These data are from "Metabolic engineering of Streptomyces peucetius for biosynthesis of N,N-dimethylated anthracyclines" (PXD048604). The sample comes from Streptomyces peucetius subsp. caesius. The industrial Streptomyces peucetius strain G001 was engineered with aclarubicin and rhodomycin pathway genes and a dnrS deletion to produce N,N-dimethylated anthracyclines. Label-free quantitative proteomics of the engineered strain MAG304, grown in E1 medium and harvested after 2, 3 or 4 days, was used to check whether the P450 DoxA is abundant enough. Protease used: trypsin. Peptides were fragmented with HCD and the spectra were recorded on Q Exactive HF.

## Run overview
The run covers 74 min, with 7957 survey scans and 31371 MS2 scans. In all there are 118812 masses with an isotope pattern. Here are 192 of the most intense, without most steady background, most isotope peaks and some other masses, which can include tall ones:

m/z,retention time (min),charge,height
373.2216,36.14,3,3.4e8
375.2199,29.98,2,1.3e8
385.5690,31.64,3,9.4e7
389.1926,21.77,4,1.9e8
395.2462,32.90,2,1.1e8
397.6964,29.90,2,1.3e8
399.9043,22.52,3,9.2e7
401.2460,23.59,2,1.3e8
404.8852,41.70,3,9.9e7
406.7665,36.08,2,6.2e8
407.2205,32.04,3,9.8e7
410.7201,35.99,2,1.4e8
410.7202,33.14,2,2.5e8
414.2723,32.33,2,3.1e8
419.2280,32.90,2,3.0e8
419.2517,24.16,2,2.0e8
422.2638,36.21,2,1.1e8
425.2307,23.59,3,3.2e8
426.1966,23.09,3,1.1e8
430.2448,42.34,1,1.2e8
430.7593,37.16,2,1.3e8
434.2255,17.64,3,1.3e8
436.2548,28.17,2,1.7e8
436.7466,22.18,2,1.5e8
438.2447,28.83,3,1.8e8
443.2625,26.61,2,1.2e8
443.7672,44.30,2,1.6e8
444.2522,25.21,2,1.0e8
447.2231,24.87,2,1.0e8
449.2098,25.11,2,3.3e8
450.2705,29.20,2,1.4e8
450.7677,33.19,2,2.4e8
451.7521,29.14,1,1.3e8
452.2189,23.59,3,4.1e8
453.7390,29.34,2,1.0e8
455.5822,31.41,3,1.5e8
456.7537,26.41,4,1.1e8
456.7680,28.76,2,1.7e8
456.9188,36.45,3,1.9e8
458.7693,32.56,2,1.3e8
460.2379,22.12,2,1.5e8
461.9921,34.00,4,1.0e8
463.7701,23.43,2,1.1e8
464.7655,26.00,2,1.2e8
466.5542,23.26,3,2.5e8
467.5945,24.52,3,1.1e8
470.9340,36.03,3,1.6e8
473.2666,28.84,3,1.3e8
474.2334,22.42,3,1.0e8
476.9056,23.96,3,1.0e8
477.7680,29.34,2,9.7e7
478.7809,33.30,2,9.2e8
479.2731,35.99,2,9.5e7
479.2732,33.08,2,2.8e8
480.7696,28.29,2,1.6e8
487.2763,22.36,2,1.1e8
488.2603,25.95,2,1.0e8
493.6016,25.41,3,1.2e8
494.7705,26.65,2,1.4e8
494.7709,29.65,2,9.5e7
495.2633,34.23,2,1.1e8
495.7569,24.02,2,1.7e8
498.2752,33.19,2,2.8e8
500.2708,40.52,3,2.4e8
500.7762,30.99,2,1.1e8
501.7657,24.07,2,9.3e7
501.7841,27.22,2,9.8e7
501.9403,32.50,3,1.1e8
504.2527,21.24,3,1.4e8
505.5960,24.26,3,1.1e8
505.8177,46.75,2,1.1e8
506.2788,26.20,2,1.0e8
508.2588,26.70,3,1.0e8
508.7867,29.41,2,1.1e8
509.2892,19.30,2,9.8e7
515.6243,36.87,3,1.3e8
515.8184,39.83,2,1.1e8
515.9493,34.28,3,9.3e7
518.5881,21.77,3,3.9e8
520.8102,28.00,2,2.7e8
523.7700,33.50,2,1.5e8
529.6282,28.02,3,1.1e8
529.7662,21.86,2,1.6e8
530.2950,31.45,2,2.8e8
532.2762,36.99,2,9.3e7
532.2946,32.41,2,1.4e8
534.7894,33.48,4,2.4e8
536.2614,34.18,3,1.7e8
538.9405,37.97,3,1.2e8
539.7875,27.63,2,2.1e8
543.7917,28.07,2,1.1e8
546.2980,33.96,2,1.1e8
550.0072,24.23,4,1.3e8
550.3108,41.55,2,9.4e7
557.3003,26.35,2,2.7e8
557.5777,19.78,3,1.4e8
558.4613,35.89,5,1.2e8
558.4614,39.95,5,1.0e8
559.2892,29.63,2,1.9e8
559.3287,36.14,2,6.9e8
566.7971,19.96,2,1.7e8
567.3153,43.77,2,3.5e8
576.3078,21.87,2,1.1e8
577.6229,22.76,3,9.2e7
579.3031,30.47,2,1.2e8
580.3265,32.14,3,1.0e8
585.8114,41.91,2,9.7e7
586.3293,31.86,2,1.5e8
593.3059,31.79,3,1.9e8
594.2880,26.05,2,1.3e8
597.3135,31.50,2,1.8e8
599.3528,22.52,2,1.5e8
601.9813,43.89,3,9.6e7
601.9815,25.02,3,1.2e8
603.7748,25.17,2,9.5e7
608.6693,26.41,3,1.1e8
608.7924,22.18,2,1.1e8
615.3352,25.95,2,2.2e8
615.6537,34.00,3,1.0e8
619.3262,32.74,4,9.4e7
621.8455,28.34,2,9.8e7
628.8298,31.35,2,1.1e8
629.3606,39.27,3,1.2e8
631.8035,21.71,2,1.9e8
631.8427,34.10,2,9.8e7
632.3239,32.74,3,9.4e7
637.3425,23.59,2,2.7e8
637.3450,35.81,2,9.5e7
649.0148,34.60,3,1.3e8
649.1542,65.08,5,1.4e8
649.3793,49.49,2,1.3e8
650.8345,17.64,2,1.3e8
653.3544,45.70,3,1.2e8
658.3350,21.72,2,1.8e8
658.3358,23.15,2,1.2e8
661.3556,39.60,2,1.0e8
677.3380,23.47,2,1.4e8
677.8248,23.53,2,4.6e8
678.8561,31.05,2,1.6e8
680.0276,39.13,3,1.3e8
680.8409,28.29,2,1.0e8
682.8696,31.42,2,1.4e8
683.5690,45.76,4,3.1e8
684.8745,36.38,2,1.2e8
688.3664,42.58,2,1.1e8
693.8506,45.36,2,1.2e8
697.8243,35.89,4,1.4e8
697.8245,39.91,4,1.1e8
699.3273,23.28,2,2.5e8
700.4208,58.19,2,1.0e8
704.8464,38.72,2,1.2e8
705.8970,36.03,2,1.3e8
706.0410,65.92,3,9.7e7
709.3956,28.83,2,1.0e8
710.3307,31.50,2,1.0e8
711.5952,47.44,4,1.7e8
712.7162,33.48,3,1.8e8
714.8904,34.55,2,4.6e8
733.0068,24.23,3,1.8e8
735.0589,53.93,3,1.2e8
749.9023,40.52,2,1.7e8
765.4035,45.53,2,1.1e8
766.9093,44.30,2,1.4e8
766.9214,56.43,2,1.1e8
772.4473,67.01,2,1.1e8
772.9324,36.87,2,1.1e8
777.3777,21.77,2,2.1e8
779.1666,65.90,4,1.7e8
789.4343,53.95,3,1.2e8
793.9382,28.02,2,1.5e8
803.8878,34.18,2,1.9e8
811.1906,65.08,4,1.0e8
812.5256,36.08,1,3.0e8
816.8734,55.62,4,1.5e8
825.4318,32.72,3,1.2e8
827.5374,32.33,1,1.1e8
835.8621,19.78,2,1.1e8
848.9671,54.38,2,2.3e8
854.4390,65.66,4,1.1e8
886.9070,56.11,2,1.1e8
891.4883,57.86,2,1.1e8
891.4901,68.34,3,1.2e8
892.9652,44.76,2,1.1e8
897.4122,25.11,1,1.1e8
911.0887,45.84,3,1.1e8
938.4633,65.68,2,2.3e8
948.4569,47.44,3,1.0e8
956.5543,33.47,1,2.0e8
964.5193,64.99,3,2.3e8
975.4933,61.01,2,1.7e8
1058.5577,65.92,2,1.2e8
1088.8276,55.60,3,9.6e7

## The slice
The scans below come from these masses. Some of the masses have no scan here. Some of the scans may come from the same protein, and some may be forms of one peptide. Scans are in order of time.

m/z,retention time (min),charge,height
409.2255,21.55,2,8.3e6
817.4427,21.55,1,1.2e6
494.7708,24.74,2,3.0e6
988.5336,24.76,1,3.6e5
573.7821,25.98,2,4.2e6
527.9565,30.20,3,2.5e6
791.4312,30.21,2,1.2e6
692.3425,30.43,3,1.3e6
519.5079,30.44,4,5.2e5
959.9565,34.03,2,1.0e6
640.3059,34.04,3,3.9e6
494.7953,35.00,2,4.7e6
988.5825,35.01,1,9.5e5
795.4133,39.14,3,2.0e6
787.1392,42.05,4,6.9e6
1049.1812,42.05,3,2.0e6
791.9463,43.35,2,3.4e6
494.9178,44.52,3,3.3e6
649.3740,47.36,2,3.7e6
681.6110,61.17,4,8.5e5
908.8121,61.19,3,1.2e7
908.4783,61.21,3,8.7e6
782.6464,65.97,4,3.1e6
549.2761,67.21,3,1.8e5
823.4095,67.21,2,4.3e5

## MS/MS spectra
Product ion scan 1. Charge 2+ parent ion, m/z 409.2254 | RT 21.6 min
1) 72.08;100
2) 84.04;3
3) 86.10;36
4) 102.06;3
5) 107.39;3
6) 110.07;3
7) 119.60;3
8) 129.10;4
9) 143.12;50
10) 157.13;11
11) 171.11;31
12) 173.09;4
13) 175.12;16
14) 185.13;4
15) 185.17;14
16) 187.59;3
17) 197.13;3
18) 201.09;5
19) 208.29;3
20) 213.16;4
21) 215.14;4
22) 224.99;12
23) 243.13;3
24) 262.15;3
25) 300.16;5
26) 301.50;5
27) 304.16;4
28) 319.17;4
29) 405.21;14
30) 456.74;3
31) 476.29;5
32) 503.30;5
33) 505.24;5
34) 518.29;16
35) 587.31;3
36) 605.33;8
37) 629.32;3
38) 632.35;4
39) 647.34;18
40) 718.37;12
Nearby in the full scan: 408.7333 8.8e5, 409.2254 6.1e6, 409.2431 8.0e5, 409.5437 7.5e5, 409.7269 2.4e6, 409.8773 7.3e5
Candidate: VAELTER, almost certain
Protein: C4-type zinc ribbon domain-containing protein (OGH68_10120, A0ABY6IJV6)
Peaks accounted for: 175.12 (y(1)); 304.16 (y(2)); 405.21 (y(3)); 518.29 (y(4)); 647.34 (y(5)); 718.37 (y(6)); 171.11 (b(2)); 300.16 (b(3)); 629.32 (y(5)-H2O); 143.12 (a(2)); 173.09 (internal AE-CO); 197.13 (internal LT-H2O); 201.09 (internal AE); 215.14 (internal LT); 243.13 (internal EL); 72.08 (immonium V); 84.04 (immonium E-H2O); 86.10 (immonium L/I); 102.06 (immonium E)

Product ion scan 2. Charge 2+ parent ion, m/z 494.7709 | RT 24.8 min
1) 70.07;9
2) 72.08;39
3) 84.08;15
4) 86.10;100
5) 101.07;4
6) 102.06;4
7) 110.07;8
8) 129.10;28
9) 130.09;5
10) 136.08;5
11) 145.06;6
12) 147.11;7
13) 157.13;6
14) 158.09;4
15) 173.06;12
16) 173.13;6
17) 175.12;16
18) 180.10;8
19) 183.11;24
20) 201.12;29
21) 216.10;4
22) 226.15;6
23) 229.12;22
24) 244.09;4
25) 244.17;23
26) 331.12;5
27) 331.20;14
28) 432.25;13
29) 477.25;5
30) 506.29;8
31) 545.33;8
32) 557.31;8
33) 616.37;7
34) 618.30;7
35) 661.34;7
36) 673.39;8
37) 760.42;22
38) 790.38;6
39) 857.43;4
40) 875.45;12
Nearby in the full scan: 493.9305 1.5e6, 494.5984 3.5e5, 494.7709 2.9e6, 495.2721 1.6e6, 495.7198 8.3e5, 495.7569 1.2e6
Candidate: LDSGAITSPK, almost certain
Protein: C4-type zinc ribbon domain-containing protein (OGH68_10120, A0ABY6IJV6)
Peaks accounted for: 147.11 (y(1)); 244.17 (y(2)); 331.20 (y(3)); 432.25 (y(4)); 545.33 (y(5)); 616.37 (y(6)); 673.39 (y(7)); 760.42 (y(8)); 875.45 (y(9)); 229.12 (b(2)); 129.10 (y(1)-H2O); 130.09 (y(1)-NH3); 226.15 (y(2)-H2O); 857.43 (y(9)-H2O); 201.12 (a(2)); 145.06 (internal SG); 216.10 (internal SGA); 331.12 (internal DSGA); 70.07 (immonium P); 84.08 (immonium K-NH3); 86.10 (immonium L/I)

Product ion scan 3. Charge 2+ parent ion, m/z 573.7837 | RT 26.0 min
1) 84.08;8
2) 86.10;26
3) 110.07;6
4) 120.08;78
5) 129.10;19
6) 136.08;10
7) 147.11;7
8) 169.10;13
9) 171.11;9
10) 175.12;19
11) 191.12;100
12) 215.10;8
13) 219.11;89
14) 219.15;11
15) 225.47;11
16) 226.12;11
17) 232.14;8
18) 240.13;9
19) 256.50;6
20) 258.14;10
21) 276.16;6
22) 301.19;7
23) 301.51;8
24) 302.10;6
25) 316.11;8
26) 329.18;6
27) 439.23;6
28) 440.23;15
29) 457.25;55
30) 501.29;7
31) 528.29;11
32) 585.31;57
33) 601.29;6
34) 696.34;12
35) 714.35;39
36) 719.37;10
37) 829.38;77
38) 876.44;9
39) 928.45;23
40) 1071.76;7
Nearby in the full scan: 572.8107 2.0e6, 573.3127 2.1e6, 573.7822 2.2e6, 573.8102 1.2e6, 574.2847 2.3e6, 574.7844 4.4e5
Candidate: AFVDEGAPQGR, almost certain
Protein: SPOR domain-containing protein (OGH68_17740, A0ABY6I812)
Peaks accounted for: 175.12 (y(1)); 232.14 (y(2)); 457.25 (y(4)); 528.29 (y(5)); 585.31 (y(6)); 714.35 (y(7)); 829.38 (y(8)); 928.45 (y(9)); 219.11 (b(2)); 440.23 (y(4)-NH3); 696.34 (y(7)-H2O); 191.12 (a(2)); 169.10 (internal AP); 215.10 (internal VD); 226.12 (internal PQ); 302.10 (internal DEG); 120.08 (immonium F)

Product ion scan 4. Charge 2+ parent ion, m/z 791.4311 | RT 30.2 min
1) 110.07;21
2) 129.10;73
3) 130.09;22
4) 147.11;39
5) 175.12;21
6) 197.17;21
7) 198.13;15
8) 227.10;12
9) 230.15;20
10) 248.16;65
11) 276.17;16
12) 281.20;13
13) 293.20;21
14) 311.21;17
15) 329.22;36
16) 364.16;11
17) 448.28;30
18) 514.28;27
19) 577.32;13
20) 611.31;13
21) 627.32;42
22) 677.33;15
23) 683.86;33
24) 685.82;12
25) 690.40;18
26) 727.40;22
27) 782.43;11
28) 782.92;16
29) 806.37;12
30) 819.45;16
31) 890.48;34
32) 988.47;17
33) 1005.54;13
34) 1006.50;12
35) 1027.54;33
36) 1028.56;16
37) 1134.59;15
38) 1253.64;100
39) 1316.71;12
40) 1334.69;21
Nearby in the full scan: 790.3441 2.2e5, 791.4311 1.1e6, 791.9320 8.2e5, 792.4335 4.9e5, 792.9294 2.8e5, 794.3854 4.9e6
Candidate: KSLPEHAEIESLTK, almost certain
Protein: C4-type zinc ribbon domain-containing protein (OGH68_10120, A0ABY6IJV6)
Peaks accounted for: 147.11 (y(1)); 248.16 (y(2)); 448.28 (y(4)); 577.32 (y(5)); 690.40 (y(6)); 819.45 (y(7)); 890.48 (y(8)); 1027.54 (y(9)); 514.28 (y(9)++); 1253.64 (y(11)); 627.32 (y(11)++); 683.86 (y(12)++); 329.22 (b(3)); 1005.54 (b(9)); 1134.59 (b(10)); 611.31 (b(11)++); 1334.69 (b(12)); 129.10 (y(1)-H2O); 130.09 (y(1)-NH3); 230.15 (y(2)-H2O); 198.13 (b(2)-H2O); 311.21 (b(3)-H2O); 782.43 (parent-H2O++); 782.92 (parent-NH3++); 227.10 (internal PE); 364.16 (internal PEH); 677.33 (internal PEHAEI); 110.07 (immonium H)

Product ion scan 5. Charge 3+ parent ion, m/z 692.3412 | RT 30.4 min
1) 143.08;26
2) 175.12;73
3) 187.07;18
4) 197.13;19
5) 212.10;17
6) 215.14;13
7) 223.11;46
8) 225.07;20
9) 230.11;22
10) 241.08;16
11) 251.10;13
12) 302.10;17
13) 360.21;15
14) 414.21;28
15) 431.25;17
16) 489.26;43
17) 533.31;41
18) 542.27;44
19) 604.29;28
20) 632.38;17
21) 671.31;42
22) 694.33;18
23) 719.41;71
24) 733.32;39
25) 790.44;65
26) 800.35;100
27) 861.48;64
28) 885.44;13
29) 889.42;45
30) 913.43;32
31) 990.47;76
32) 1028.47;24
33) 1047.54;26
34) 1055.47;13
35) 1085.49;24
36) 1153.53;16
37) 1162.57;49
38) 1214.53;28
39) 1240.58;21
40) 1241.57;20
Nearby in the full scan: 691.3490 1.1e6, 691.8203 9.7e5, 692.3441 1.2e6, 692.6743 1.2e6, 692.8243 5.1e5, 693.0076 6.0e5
Candidate: RDAAQEEIDGEAASVTKER, almost certain
Protein: C4-type zinc ribbon domain-containing protein (OGH68_10120, A0ABY6IJV6)
Peaks accounted for: 175.12 (y(1)); 533.31 (y(4)); 632.38 (y(5)); 719.41 (y(6)); 360.21 (y(6)++); 790.44 (y(7)); 861.48 (y(8)); 431.25 (y(8)++); 1047.54 (y(10)); 1162.57 (y(11)); 414.21 (b(4)); 542.27 (b(5)); 671.31 (b(6)); 800.35 (b(7)); 913.43 (b(8)); 1028.47 (b(9)); 1085.49 (b(10)); 1214.53 (b(11)); 885.44 (a(8)); 143.08 (internal AA); 187.07 (internal DA); 212.10 (internal AAS-H2O); 230.11 (internal AAS); 302.10 (internal DGE)

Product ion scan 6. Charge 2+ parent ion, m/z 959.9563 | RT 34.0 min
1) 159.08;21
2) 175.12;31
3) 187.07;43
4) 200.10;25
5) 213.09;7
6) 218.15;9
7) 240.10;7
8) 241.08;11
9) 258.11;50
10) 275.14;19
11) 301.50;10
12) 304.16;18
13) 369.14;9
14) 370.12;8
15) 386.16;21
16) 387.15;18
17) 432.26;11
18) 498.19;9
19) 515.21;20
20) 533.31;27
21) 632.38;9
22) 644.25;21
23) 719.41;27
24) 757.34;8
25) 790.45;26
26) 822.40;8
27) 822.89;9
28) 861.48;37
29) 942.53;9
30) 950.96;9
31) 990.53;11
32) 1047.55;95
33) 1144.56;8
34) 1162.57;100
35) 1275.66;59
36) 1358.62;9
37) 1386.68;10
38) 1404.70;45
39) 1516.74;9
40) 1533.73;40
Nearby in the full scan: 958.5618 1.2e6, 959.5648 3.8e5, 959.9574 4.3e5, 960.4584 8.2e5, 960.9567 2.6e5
Against scan 5, this peptide measures about 156.10 Da lighter. Recurring here: that scan's y(1), y(4), y(5), y(6), y(7), y(8), y(10) and y(11). Moved by the same mass: that scan's b(4) to 258.11 (b(3) here), b(5) to 386.16 (b(4) here), b(6) to 515.21 (b(5) here), b(7) to 644.25 (b(6) here), b(8) to 757.34 (b(7) here).
Candidate: DAAQEEIDGEAASVTKER, almost certain
Protein: C4-type zinc ribbon domain-containing protein (OGH68_10120, A0ABY6IJV6)
Peaks accounted for: 175.12 (y(1)); 304.16 (y(2)); 432.26 (y(3)); 533.31 (y(4)); 632.38 (y(5)); 719.41 (y(6)); 790.45 (y(7)); 861.48 (y(8)); 990.53 (y(9)); 1047.55 (y(10)); 1162.57 (y(11)); 1275.66 (y(12)); 1404.70 (y(13)); 1533.73 (y(14)); 187.07 (b(2)); 258.11 (b(3)); 386.16 (b(4)); 515.21 (b(5)); 644.25 (b(6)); 757.34 (b(7)); 1144.56 (y(11)-H2O); 1386.68 (y(13)-H2O); 822.40 (y(15)-H2O++); 822.89 (y(15)-NH3++); 240.10 (b(3)-H2O); 369.14 (b(4)-NH3); 159.08 (a(2)); 950.96 (parent-H2O++); 200.10 (internal AQ); 387.15 (internal QEE)

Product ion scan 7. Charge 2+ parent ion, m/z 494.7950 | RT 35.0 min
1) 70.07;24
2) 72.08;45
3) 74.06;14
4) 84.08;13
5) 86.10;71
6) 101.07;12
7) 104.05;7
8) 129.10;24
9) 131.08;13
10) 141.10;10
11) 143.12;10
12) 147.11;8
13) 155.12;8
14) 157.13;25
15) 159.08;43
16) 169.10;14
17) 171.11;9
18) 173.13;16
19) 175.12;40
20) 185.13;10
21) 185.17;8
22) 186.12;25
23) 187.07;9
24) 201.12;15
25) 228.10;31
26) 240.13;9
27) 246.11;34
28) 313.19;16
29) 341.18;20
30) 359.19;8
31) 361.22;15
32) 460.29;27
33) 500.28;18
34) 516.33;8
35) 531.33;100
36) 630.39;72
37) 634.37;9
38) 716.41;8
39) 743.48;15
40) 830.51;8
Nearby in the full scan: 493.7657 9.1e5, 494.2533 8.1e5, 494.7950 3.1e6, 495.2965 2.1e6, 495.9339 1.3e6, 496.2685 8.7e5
Candidate: TGSLVAVSVR, almost certain
Protein: Polyprenyl synthetase family protein (OGH68_21310, A0ABY6IDF1)
Peaks accounted for: 175.12 (y(1)); 361.22 (y(3)); 460.29 (y(4)); 531.33 (y(5)); 630.39 (y(6)); 743.48 (y(7)); 830.51 (y(8)); 159.08 (b(2)); 246.11 (b(3)); 359.19 (b(4)); 228.10 (b(3)-H2O); 341.18 (b(4)-H2O); 74.06 (a(1)); 131.08 (a(2)); 143.12 (internal VA-CO); 171.11 (internal VA); 173.13 (internal SL-CO); 201.12 (internal SL); 72.08 (immonium V); 86.10 (immonium L/I)

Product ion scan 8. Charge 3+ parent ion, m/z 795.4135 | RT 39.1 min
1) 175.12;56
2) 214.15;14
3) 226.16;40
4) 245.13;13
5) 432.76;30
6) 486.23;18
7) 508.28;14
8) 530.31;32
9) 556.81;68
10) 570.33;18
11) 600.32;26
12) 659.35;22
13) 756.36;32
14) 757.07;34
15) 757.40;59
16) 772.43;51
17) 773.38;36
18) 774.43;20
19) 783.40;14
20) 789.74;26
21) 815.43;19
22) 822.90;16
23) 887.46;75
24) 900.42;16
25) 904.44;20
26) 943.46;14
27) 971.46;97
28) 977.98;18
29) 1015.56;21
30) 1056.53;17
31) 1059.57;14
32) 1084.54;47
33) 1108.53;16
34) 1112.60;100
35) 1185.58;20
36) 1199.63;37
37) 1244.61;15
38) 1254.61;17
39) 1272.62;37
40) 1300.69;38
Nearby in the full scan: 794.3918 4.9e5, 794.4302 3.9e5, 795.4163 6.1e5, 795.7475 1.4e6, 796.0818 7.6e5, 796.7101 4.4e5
Candidate: DQQRLDSGAITSPKDLENLQR, almost certain
Protein: C4-type zinc ribbon domain-containing protein (OGH68_10120, A0ABY6IJV6)
Peaks accounted for: 175.12 (y(1)); 530.31 (y(4)); 659.35 (y(5)); 772.43 (y(6)); 887.46 (y(7)); 1015.56 (y(8)); 508.28 (y(8)++); 1112.60 (y(9)); 556.81 (y(9)++); 1199.63 (y(10)); 600.32 (y(10)++); 1300.69 (y(11)); 757.07 (y(20)+++); 756.36 (b(6)); 900.42 (b(8)); 971.46 (b(9)); 486.23 (b(9)++); 1084.54 (b(10)); 1185.58 (b(11)); 1272.62 (b(12)); 1254.61 (b(12)-H2O); 943.46 (a(9)); 789.74 (parent-NH3+++); 226.16 (internal PK); 757.40 (y(20)+++ isotope)

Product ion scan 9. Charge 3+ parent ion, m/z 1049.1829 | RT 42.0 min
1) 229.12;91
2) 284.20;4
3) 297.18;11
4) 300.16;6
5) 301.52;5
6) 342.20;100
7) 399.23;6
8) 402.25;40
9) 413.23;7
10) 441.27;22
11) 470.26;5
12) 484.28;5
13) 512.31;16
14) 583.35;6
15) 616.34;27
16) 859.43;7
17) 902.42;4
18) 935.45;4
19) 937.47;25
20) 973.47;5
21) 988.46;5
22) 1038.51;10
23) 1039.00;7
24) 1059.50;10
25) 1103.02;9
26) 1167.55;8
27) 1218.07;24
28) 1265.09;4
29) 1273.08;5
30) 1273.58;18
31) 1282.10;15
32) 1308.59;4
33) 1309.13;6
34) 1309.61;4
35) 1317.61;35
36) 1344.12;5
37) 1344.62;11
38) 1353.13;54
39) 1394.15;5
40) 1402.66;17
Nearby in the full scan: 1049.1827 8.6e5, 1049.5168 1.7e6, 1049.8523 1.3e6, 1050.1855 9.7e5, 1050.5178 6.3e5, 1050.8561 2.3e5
Candidate: DLLVAAQTEESDTAREQTKAEQDVDQVR, almost certain
Protein: C4-type zinc ribbon domain-containing protein (OGH68_10120, A0ABY6IJV6)
Peaks accounted for: 402.25 (y(3)); 616.34 (y(5)); 859.43 (y(7)); 988.46 (y(8)); 1059.50 (y(9)); 937.47 (y(16)++); 1038.51 (y(18)++); 1103.02 (y(19)++); 1167.55 (y(20)++); 1218.07 (y(21)++); 1282.10 (y(22)++); 1317.61 (y(23)++); 1353.13 (y(24)++); 1402.66 (y(25)++); 935.45 (y(25)+++); 229.12 (b(2)); 342.20 (b(3)); 441.27 (b(4)); 512.31 (b(5)); 583.35 (b(6)); 300.16 (y(5)-NH3++); 1273.08 (y(22)-H2O++); 1273.58 (y(22)-NH3++); 1308.59 (y(23)-H2O++); 1344.12 (y(24)-H2O++); 1344.62 (y(24)-NH3++); 1394.15 (y(25)-NH3++); 284.20 (internal LVA)

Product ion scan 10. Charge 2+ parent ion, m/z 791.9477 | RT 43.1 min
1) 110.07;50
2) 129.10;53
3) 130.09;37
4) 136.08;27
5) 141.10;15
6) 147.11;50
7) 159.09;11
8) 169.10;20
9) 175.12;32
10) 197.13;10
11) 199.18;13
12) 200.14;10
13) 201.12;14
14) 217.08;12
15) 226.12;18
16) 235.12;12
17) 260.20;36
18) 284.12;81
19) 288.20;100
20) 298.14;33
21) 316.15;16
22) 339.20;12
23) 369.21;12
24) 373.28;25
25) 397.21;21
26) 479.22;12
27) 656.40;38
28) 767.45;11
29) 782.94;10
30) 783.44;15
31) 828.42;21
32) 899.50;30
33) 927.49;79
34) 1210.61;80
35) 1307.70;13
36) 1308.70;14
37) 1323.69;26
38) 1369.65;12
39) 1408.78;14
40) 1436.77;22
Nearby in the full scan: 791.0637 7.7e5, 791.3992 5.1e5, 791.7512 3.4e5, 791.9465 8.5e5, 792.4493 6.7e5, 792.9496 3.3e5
Candidate: EREVVAGSVPADLLK, highly likely
Protein: C4-type zinc ribbon domain-containing protein (OGH68_10120, A0ABY6IJV6)
Peaks accounted for: 147.11 (y(1)); 260.20 (y(2)); 373.28 (y(3)); 656.40 (y(6)); 828.42 (b(8)); 927.49 (b(9)); 1210.61 (b(12)); 1323.69 (b(13)); 1436.77 (b(14)); 129.10 (y(1)-H2O); 130.09 (y(1)-NH3); 1408.78 (a(14)); 782.94 (parent-H2O++); 141.10 (internal PA-CO); 169.10 (internal PA); 197.13 (internal VP); 284.12 (internal PAD); 397.21 (internal PADL); 783.44 (parent-H2O++ isotope)

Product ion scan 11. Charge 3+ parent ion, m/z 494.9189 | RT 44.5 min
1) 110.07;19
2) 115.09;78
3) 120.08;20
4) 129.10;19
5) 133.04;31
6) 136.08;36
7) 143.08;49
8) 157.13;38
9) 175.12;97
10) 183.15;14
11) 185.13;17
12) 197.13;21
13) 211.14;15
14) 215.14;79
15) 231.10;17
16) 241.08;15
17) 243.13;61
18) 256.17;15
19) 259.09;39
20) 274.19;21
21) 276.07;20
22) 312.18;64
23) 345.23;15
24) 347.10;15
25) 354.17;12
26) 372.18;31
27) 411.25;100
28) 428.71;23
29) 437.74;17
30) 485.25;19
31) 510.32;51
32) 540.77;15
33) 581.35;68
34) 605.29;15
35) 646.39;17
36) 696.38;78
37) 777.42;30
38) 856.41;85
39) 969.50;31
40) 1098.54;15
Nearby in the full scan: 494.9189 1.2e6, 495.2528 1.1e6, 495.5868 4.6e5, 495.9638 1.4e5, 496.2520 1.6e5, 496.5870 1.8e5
Candidate: AALEELC[Carbamidomethyl]DAVVHR, almost certain
Protein: Polyprenyl synthetase family protein (OGH68_21310, A0ABY6IDF1)
Peaks accounted for: 175.12 (y(1)); 312.18 (y(2)); 411.25 (y(3)); 510.32 (y(4)); 581.35 (y(5)); 696.38 (y(6)); 856.41 (y(7)); 428.71 (y(7)++); 969.50 (y(8)); 485.25 (y(8)++); 1098.54 (y(9)); 143.08 (b(2)); 256.17 (b(3)); 540.77 (y(9)-H2O++); 605.29 (y(10)-H2O++); 115.09 (a(2)); 157.13 (internal AL-CO); 185.13 (internal AL); 215.14 (internal LE-CO); 231.10 (internal EE-CO); 241.08 (internal EE-H2O); 243.13 (internal LE); 259.09 (internal EE); 276.07 (internal C[Carbamidomethyl]D); 347.10 (internal C[Carbamidomethyl]DA); 354.17 (internal LEE-H2O); 372.18 (internal LEE); 110.07 (immonium H); 133.04 (immonium C(cam))

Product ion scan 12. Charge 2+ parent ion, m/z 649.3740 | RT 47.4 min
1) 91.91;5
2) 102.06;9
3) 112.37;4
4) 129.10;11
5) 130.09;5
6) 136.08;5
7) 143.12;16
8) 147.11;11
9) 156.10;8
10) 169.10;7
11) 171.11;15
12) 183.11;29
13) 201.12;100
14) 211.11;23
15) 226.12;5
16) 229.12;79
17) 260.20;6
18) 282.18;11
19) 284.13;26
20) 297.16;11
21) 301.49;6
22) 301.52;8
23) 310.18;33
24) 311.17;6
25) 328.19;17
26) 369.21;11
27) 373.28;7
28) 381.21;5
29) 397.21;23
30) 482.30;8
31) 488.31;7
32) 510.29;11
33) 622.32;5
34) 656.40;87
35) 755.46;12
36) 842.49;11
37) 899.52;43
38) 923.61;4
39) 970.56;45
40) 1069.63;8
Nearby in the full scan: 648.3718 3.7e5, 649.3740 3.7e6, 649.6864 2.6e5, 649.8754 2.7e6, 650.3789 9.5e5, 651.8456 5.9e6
Compared with scan 10, this peptide measures about 285.15 Da lighter. Shared peaks include scan 10's y(1), y(2), y(3) and y(6).
Candidate: EVVAGSVPADLLK, almost certain
Protein: C4-type zinc ribbon domain-containing protein (OGH68_10120, A0ABY6IJV6)
Peaks accounted for: 147.11 (y(1)); 260.20 (y(2)); 373.28 (y(3)); 488.31 (y(4)); 656.40 (y(6)); 755.46 (y(7)); 842.49 (y(8)); 899.52 (y(9)); 970.56 (y(10)); 1069.63 (y(11)); 229.12 (b(2)); 328.19 (b(3)); 129.10 (y(1)-H2O); 130.09 (y(1)-NH3); 211.11 (b(2)-H2O); 310.18 (b(3)-H2O); 381.21 (b(4)-H2O); 102.06 (a(1)); 201.12 (a(2)); 143.12 (internal VA-CO); 169.10 (internal PA); 171.11 (internal VA); 284.13 (internal PAD); 397.21 (internal PADL); 510.29 (internal PADLL)

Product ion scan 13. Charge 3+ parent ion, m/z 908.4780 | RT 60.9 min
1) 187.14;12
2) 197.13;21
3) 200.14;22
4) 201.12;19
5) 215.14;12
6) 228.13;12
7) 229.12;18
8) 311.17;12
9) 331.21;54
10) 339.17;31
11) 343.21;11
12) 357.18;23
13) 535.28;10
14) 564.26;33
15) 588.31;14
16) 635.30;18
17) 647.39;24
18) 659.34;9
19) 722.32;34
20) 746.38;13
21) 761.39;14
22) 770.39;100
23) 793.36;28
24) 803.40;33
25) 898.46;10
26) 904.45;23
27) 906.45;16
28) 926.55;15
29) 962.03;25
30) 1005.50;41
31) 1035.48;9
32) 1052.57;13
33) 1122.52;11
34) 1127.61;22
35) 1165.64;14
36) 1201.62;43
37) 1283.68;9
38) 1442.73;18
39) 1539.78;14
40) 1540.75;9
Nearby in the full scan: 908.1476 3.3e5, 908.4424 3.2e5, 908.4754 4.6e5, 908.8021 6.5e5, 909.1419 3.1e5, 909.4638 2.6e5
Candidate: DLAGTLQQALTAPPGSPVTTGSAAADGVR via the M+1 peak, highly likely
Peaks accounted for: 331.21 (y(3)); 588.31 (y(6)); 659.34 (y(7)); 746.38 (y(8)); 803.40 (y(9)); 904.45 (y(10)); 1005.50 (y(11)); 1201.62 (y(13)); 1442.73 (y(16)); 1539.78 (y(17)); 770.39 (y(17)++); 229.12 (b(2)); 357.18 (b(4)); 898.46 (b(9)); 761.39 (y(17)-H2O++); 339.17 (b(4)-H2O); 201.12 (a(2)); 187.14 (internal TL-CO); 197.13 (internal PV); 215.14 (internal TL)

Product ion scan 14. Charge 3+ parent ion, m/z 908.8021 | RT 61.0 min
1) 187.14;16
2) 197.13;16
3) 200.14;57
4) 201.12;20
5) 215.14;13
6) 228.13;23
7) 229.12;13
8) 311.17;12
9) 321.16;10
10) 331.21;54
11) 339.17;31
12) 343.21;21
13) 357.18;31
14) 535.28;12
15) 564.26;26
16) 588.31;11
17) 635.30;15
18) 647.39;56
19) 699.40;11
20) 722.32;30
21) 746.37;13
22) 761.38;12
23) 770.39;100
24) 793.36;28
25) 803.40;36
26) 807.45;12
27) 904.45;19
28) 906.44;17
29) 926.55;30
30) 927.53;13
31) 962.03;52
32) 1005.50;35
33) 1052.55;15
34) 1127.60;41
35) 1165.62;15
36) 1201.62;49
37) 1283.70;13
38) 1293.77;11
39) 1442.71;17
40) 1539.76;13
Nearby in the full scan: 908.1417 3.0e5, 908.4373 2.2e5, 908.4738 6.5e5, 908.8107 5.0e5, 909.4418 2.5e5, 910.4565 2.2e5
Candidate: DLAGTLQQALTAPPGSPVTTGSAAADGVR via the M+2 peak, about even; alternatively DLAGTLQQ[Deamidated]ALTAPPGSPVTTGSAAADGVR via the M+1 peak, less likely; alternatively DLAGTLQ[Deamidated]QALTAPPGSPVTTGSAAADGVR via the M+1 peak, less likely
The 1 Da shift has two readings: isotope or deamidation.
Peaks accounted for, assuming the first: 331.21 (y(3)); 588.31 (y(6)); 746.37 (y(8)); 803.40 (y(9)); 904.45 (y(10)); 1005.50 (y(11)); 1201.62 (y(13)); 1442.71 (y(16)); 1539.76 (y(17)); 770.39 (y(17)++); 229.12 (b(2)); 357.18 (b(4)); 761.38 (y(17)-H2O++); 339.17 (b(4)-H2O); 1165.62 (b(12)-H2O); 201.12 (a(2)); 187.14 (internal TL-CO); 197.13 (internal PV); 215.14 (internal TL); 535.28 (internal PPGSPV)

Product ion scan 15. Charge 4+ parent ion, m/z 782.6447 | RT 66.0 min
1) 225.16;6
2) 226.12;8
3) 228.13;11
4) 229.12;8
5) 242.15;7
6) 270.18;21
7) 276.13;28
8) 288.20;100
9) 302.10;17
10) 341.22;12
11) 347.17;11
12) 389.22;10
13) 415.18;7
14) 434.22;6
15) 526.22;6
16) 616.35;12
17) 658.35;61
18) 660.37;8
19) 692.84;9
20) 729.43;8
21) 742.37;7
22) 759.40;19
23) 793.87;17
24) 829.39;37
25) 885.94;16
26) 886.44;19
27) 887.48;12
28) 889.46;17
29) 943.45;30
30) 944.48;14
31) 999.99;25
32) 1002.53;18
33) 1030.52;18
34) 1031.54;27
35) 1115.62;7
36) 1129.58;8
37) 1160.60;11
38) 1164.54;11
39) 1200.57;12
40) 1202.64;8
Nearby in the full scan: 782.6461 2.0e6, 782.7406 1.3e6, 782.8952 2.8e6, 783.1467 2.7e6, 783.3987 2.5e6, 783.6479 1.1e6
Candidate: LGVAFQLADDVLDIASDSHESGKTPGTDLR, almost certain
Protein: Polyprenyl synthetase family protein (OGH68_21310, A0ABY6IDF1)
Peaks accounted for: 288.20 (y(2)); 658.35 (y(6)); 759.40 (y(7)); 887.48 (y(8)); 1031.54 (y(10)); 1160.60 (y(11)); 692.84 (y(13)++); 793.87 (y(15)++); 829.39 (y(16)++); 885.94 (y(17)++); 943.45 (y(18)++); 999.99 (y(19)++); 1164.54 (y(22)++); 270.18 (b(3)); 341.22 (b(4)); 616.35 (b(6)); 729.43 (b(7)); 1030.52 (b(10)); 1129.58 (b(11)); 742.37 (y(7)-NH3); 228.13 (internal GVA); 229.12 (internal LD); 242.15 (internal QL); 276.13 (internal FQ); 302.10 (internal ADD); 347.17 (internal AFQ); 389.22 (internal FQL); 415.18 (internal LADD); 886.44 (y(17)++ isotope)

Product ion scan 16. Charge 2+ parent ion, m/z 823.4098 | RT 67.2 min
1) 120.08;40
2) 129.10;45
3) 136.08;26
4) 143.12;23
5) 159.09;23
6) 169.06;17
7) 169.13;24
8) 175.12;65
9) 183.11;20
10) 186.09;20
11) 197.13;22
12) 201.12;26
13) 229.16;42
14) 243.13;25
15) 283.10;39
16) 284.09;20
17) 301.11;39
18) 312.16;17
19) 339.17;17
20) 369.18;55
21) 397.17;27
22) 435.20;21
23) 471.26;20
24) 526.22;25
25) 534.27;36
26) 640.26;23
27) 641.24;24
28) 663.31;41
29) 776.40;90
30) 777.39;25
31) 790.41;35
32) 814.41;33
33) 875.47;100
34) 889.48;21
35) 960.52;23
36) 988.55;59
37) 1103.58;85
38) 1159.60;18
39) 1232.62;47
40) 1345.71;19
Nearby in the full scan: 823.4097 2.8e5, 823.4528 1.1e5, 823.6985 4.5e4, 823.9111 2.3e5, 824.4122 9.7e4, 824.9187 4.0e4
Candidate: QGDLEDIVLEVMER, almost certain
Protein: C4-type zinc ribbon domain-containing protein (OGH68_10120, A0ABY6IJV6)
Peaks accounted for: 175.12 (y(1)); 435.20 (y(3)); 534.27 (y(4)); 663.31 (y(5)); 776.40 (y(6)); 875.47 (y(7)); 988.55 (y(8)); 1103.58 (y(9)); 1232.62 (y(10)); 1345.71 (y(11)); 186.09 (b(2)); 301.11 (b(3)); 169.06 (b(2)-NH3); 283.10 (b(3)-H2O); 284.09 (b(3)-NH3); 397.17 (b(4)-NH3); 526.22 (b(5)-NH3); 640.26 (b(6)-H2O); 641.24 (b(6)-NH3); 814.41 (parent-H2O++); 243.13 (internal LE)

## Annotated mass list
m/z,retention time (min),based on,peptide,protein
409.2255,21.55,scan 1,VAELTER,C4-type zinc ribbon domain-containing protein (A0ABY6IJV6)
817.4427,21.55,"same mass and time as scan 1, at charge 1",VAELTER,C4-type zinc ribbon domain-containing protein (A0ABY6IJV6)
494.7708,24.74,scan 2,LDSGAITSPK,C4-type zinc ribbon domain-containing protein (A0ABY6IJV6)
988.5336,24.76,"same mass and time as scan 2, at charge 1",LDSGAITSPK,C4-type zinc ribbon domain-containing protein (A0ABY6IJV6)
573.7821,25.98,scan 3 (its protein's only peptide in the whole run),AFVDEGAPQGR,SPOR domain-containing protein (A0ABY6I812) (rests on one peptide)
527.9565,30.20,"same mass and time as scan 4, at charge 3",KSLPEHAEIESLTK,C4-type zinc ribbon domain-containing protein (A0ABY6IJV6)
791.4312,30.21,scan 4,KSLPEHAEIESLTK,C4-type zinc ribbon domain-containing protein (A0ABY6IJV6)
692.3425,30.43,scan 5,RDAAQEEIDGEAASVTKER,C4-type zinc ribbon domain-containing protein (A0ABY6IJV6)
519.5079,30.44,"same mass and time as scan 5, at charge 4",RDAAQEEIDGEAASVTKER,C4-type zinc ribbon domain-containing protein (A0ABY6IJV6)
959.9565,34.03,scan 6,DAAQEEIDGEAASVTKER,C4-type zinc ribbon domain-containing protein (A0ABY6IJV6)
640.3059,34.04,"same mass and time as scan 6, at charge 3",DAAQEEIDGEAASVTKER,C4-type zinc ribbon domain-containing protein (A0ABY6IJV6)
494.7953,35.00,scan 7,TGSLVAVSVR,Polyprenyl synthetase family protein (A0ABY6IDF1)
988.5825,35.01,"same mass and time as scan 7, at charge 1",TGSLVAVSVR,Polyprenyl synthetase family protein (A0ABY6IDF1)
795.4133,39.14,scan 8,DQQRLDSGAITSPKDLENLQR,C4-type zinc ribbon domain-containing protein (A0ABY6IJV6)
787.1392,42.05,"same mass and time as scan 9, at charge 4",DLLVAAQTEESDTAREQTKAEQDVDQVR,C4-type zinc ribbon domain-containing protein (A0ABY6IJV6)
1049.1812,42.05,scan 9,DLLVAAQTEESDTAREQTKAEQDVDQVR,C4-type zinc ribbon domain-containing protein (A0ABY6IJV6)
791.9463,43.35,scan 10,EREVVAGSVPADLLK,C4-type zinc ribbon domain-containing protein (A0ABY6IJV6)
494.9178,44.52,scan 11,AALEELC[Carbamidomethyl]DAVVHR,Polyprenyl synthetase family protein (A0ABY6IDF1)
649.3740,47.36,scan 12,EVVAGSVPADLLK,C4-type zinc ribbon domain-containing protein (A0ABY6IJV6)
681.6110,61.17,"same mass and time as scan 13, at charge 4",DLAGTLQQALTAPPGSPVTTGSAAADGVR via the M+1 peak,-
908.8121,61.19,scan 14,DLAGTLQQALTAPPGSPVTTGSAAADGVR via the M+2 peak (uncertain),-
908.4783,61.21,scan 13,DLAGTLQQALTAPPGSPVTTGSAAADGVR via the M+1 peak,-
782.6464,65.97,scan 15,LGVAFQLADDVLDIASDSHESGKTPGTDLR,Polyprenyl synthetase family protein (A0ABY6IDF1)
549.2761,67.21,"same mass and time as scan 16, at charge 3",QGDLEDIVLEVMER,C4-type zinc ribbon domain-containing protein (A0ABY6IJV6)
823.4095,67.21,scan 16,QGDLEDIVLEVMER,C4-type zinc ribbon domain-containing protein (A0ABY6IJV6)

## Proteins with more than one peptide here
- Scans 1, 2, 4, 5, 6, 8, 9, 10, 12 and 16: 10 peptides of C4-type zinc ribbon domain-containing protein (OGH68_10120, A0ABY6IJV6). These scans cover residues 29-42, 49-76, 82-102, 111-124, 132-138 and 153-184 of its 247 residues.
- Scans 7, 11 and 15: 3 peptides of Polyprenyl synthetase family protein (OGH68_21310, A0ABY6IDF1). These scans cover residues 180-189, 212-241 and 322-334 of its 336 residues.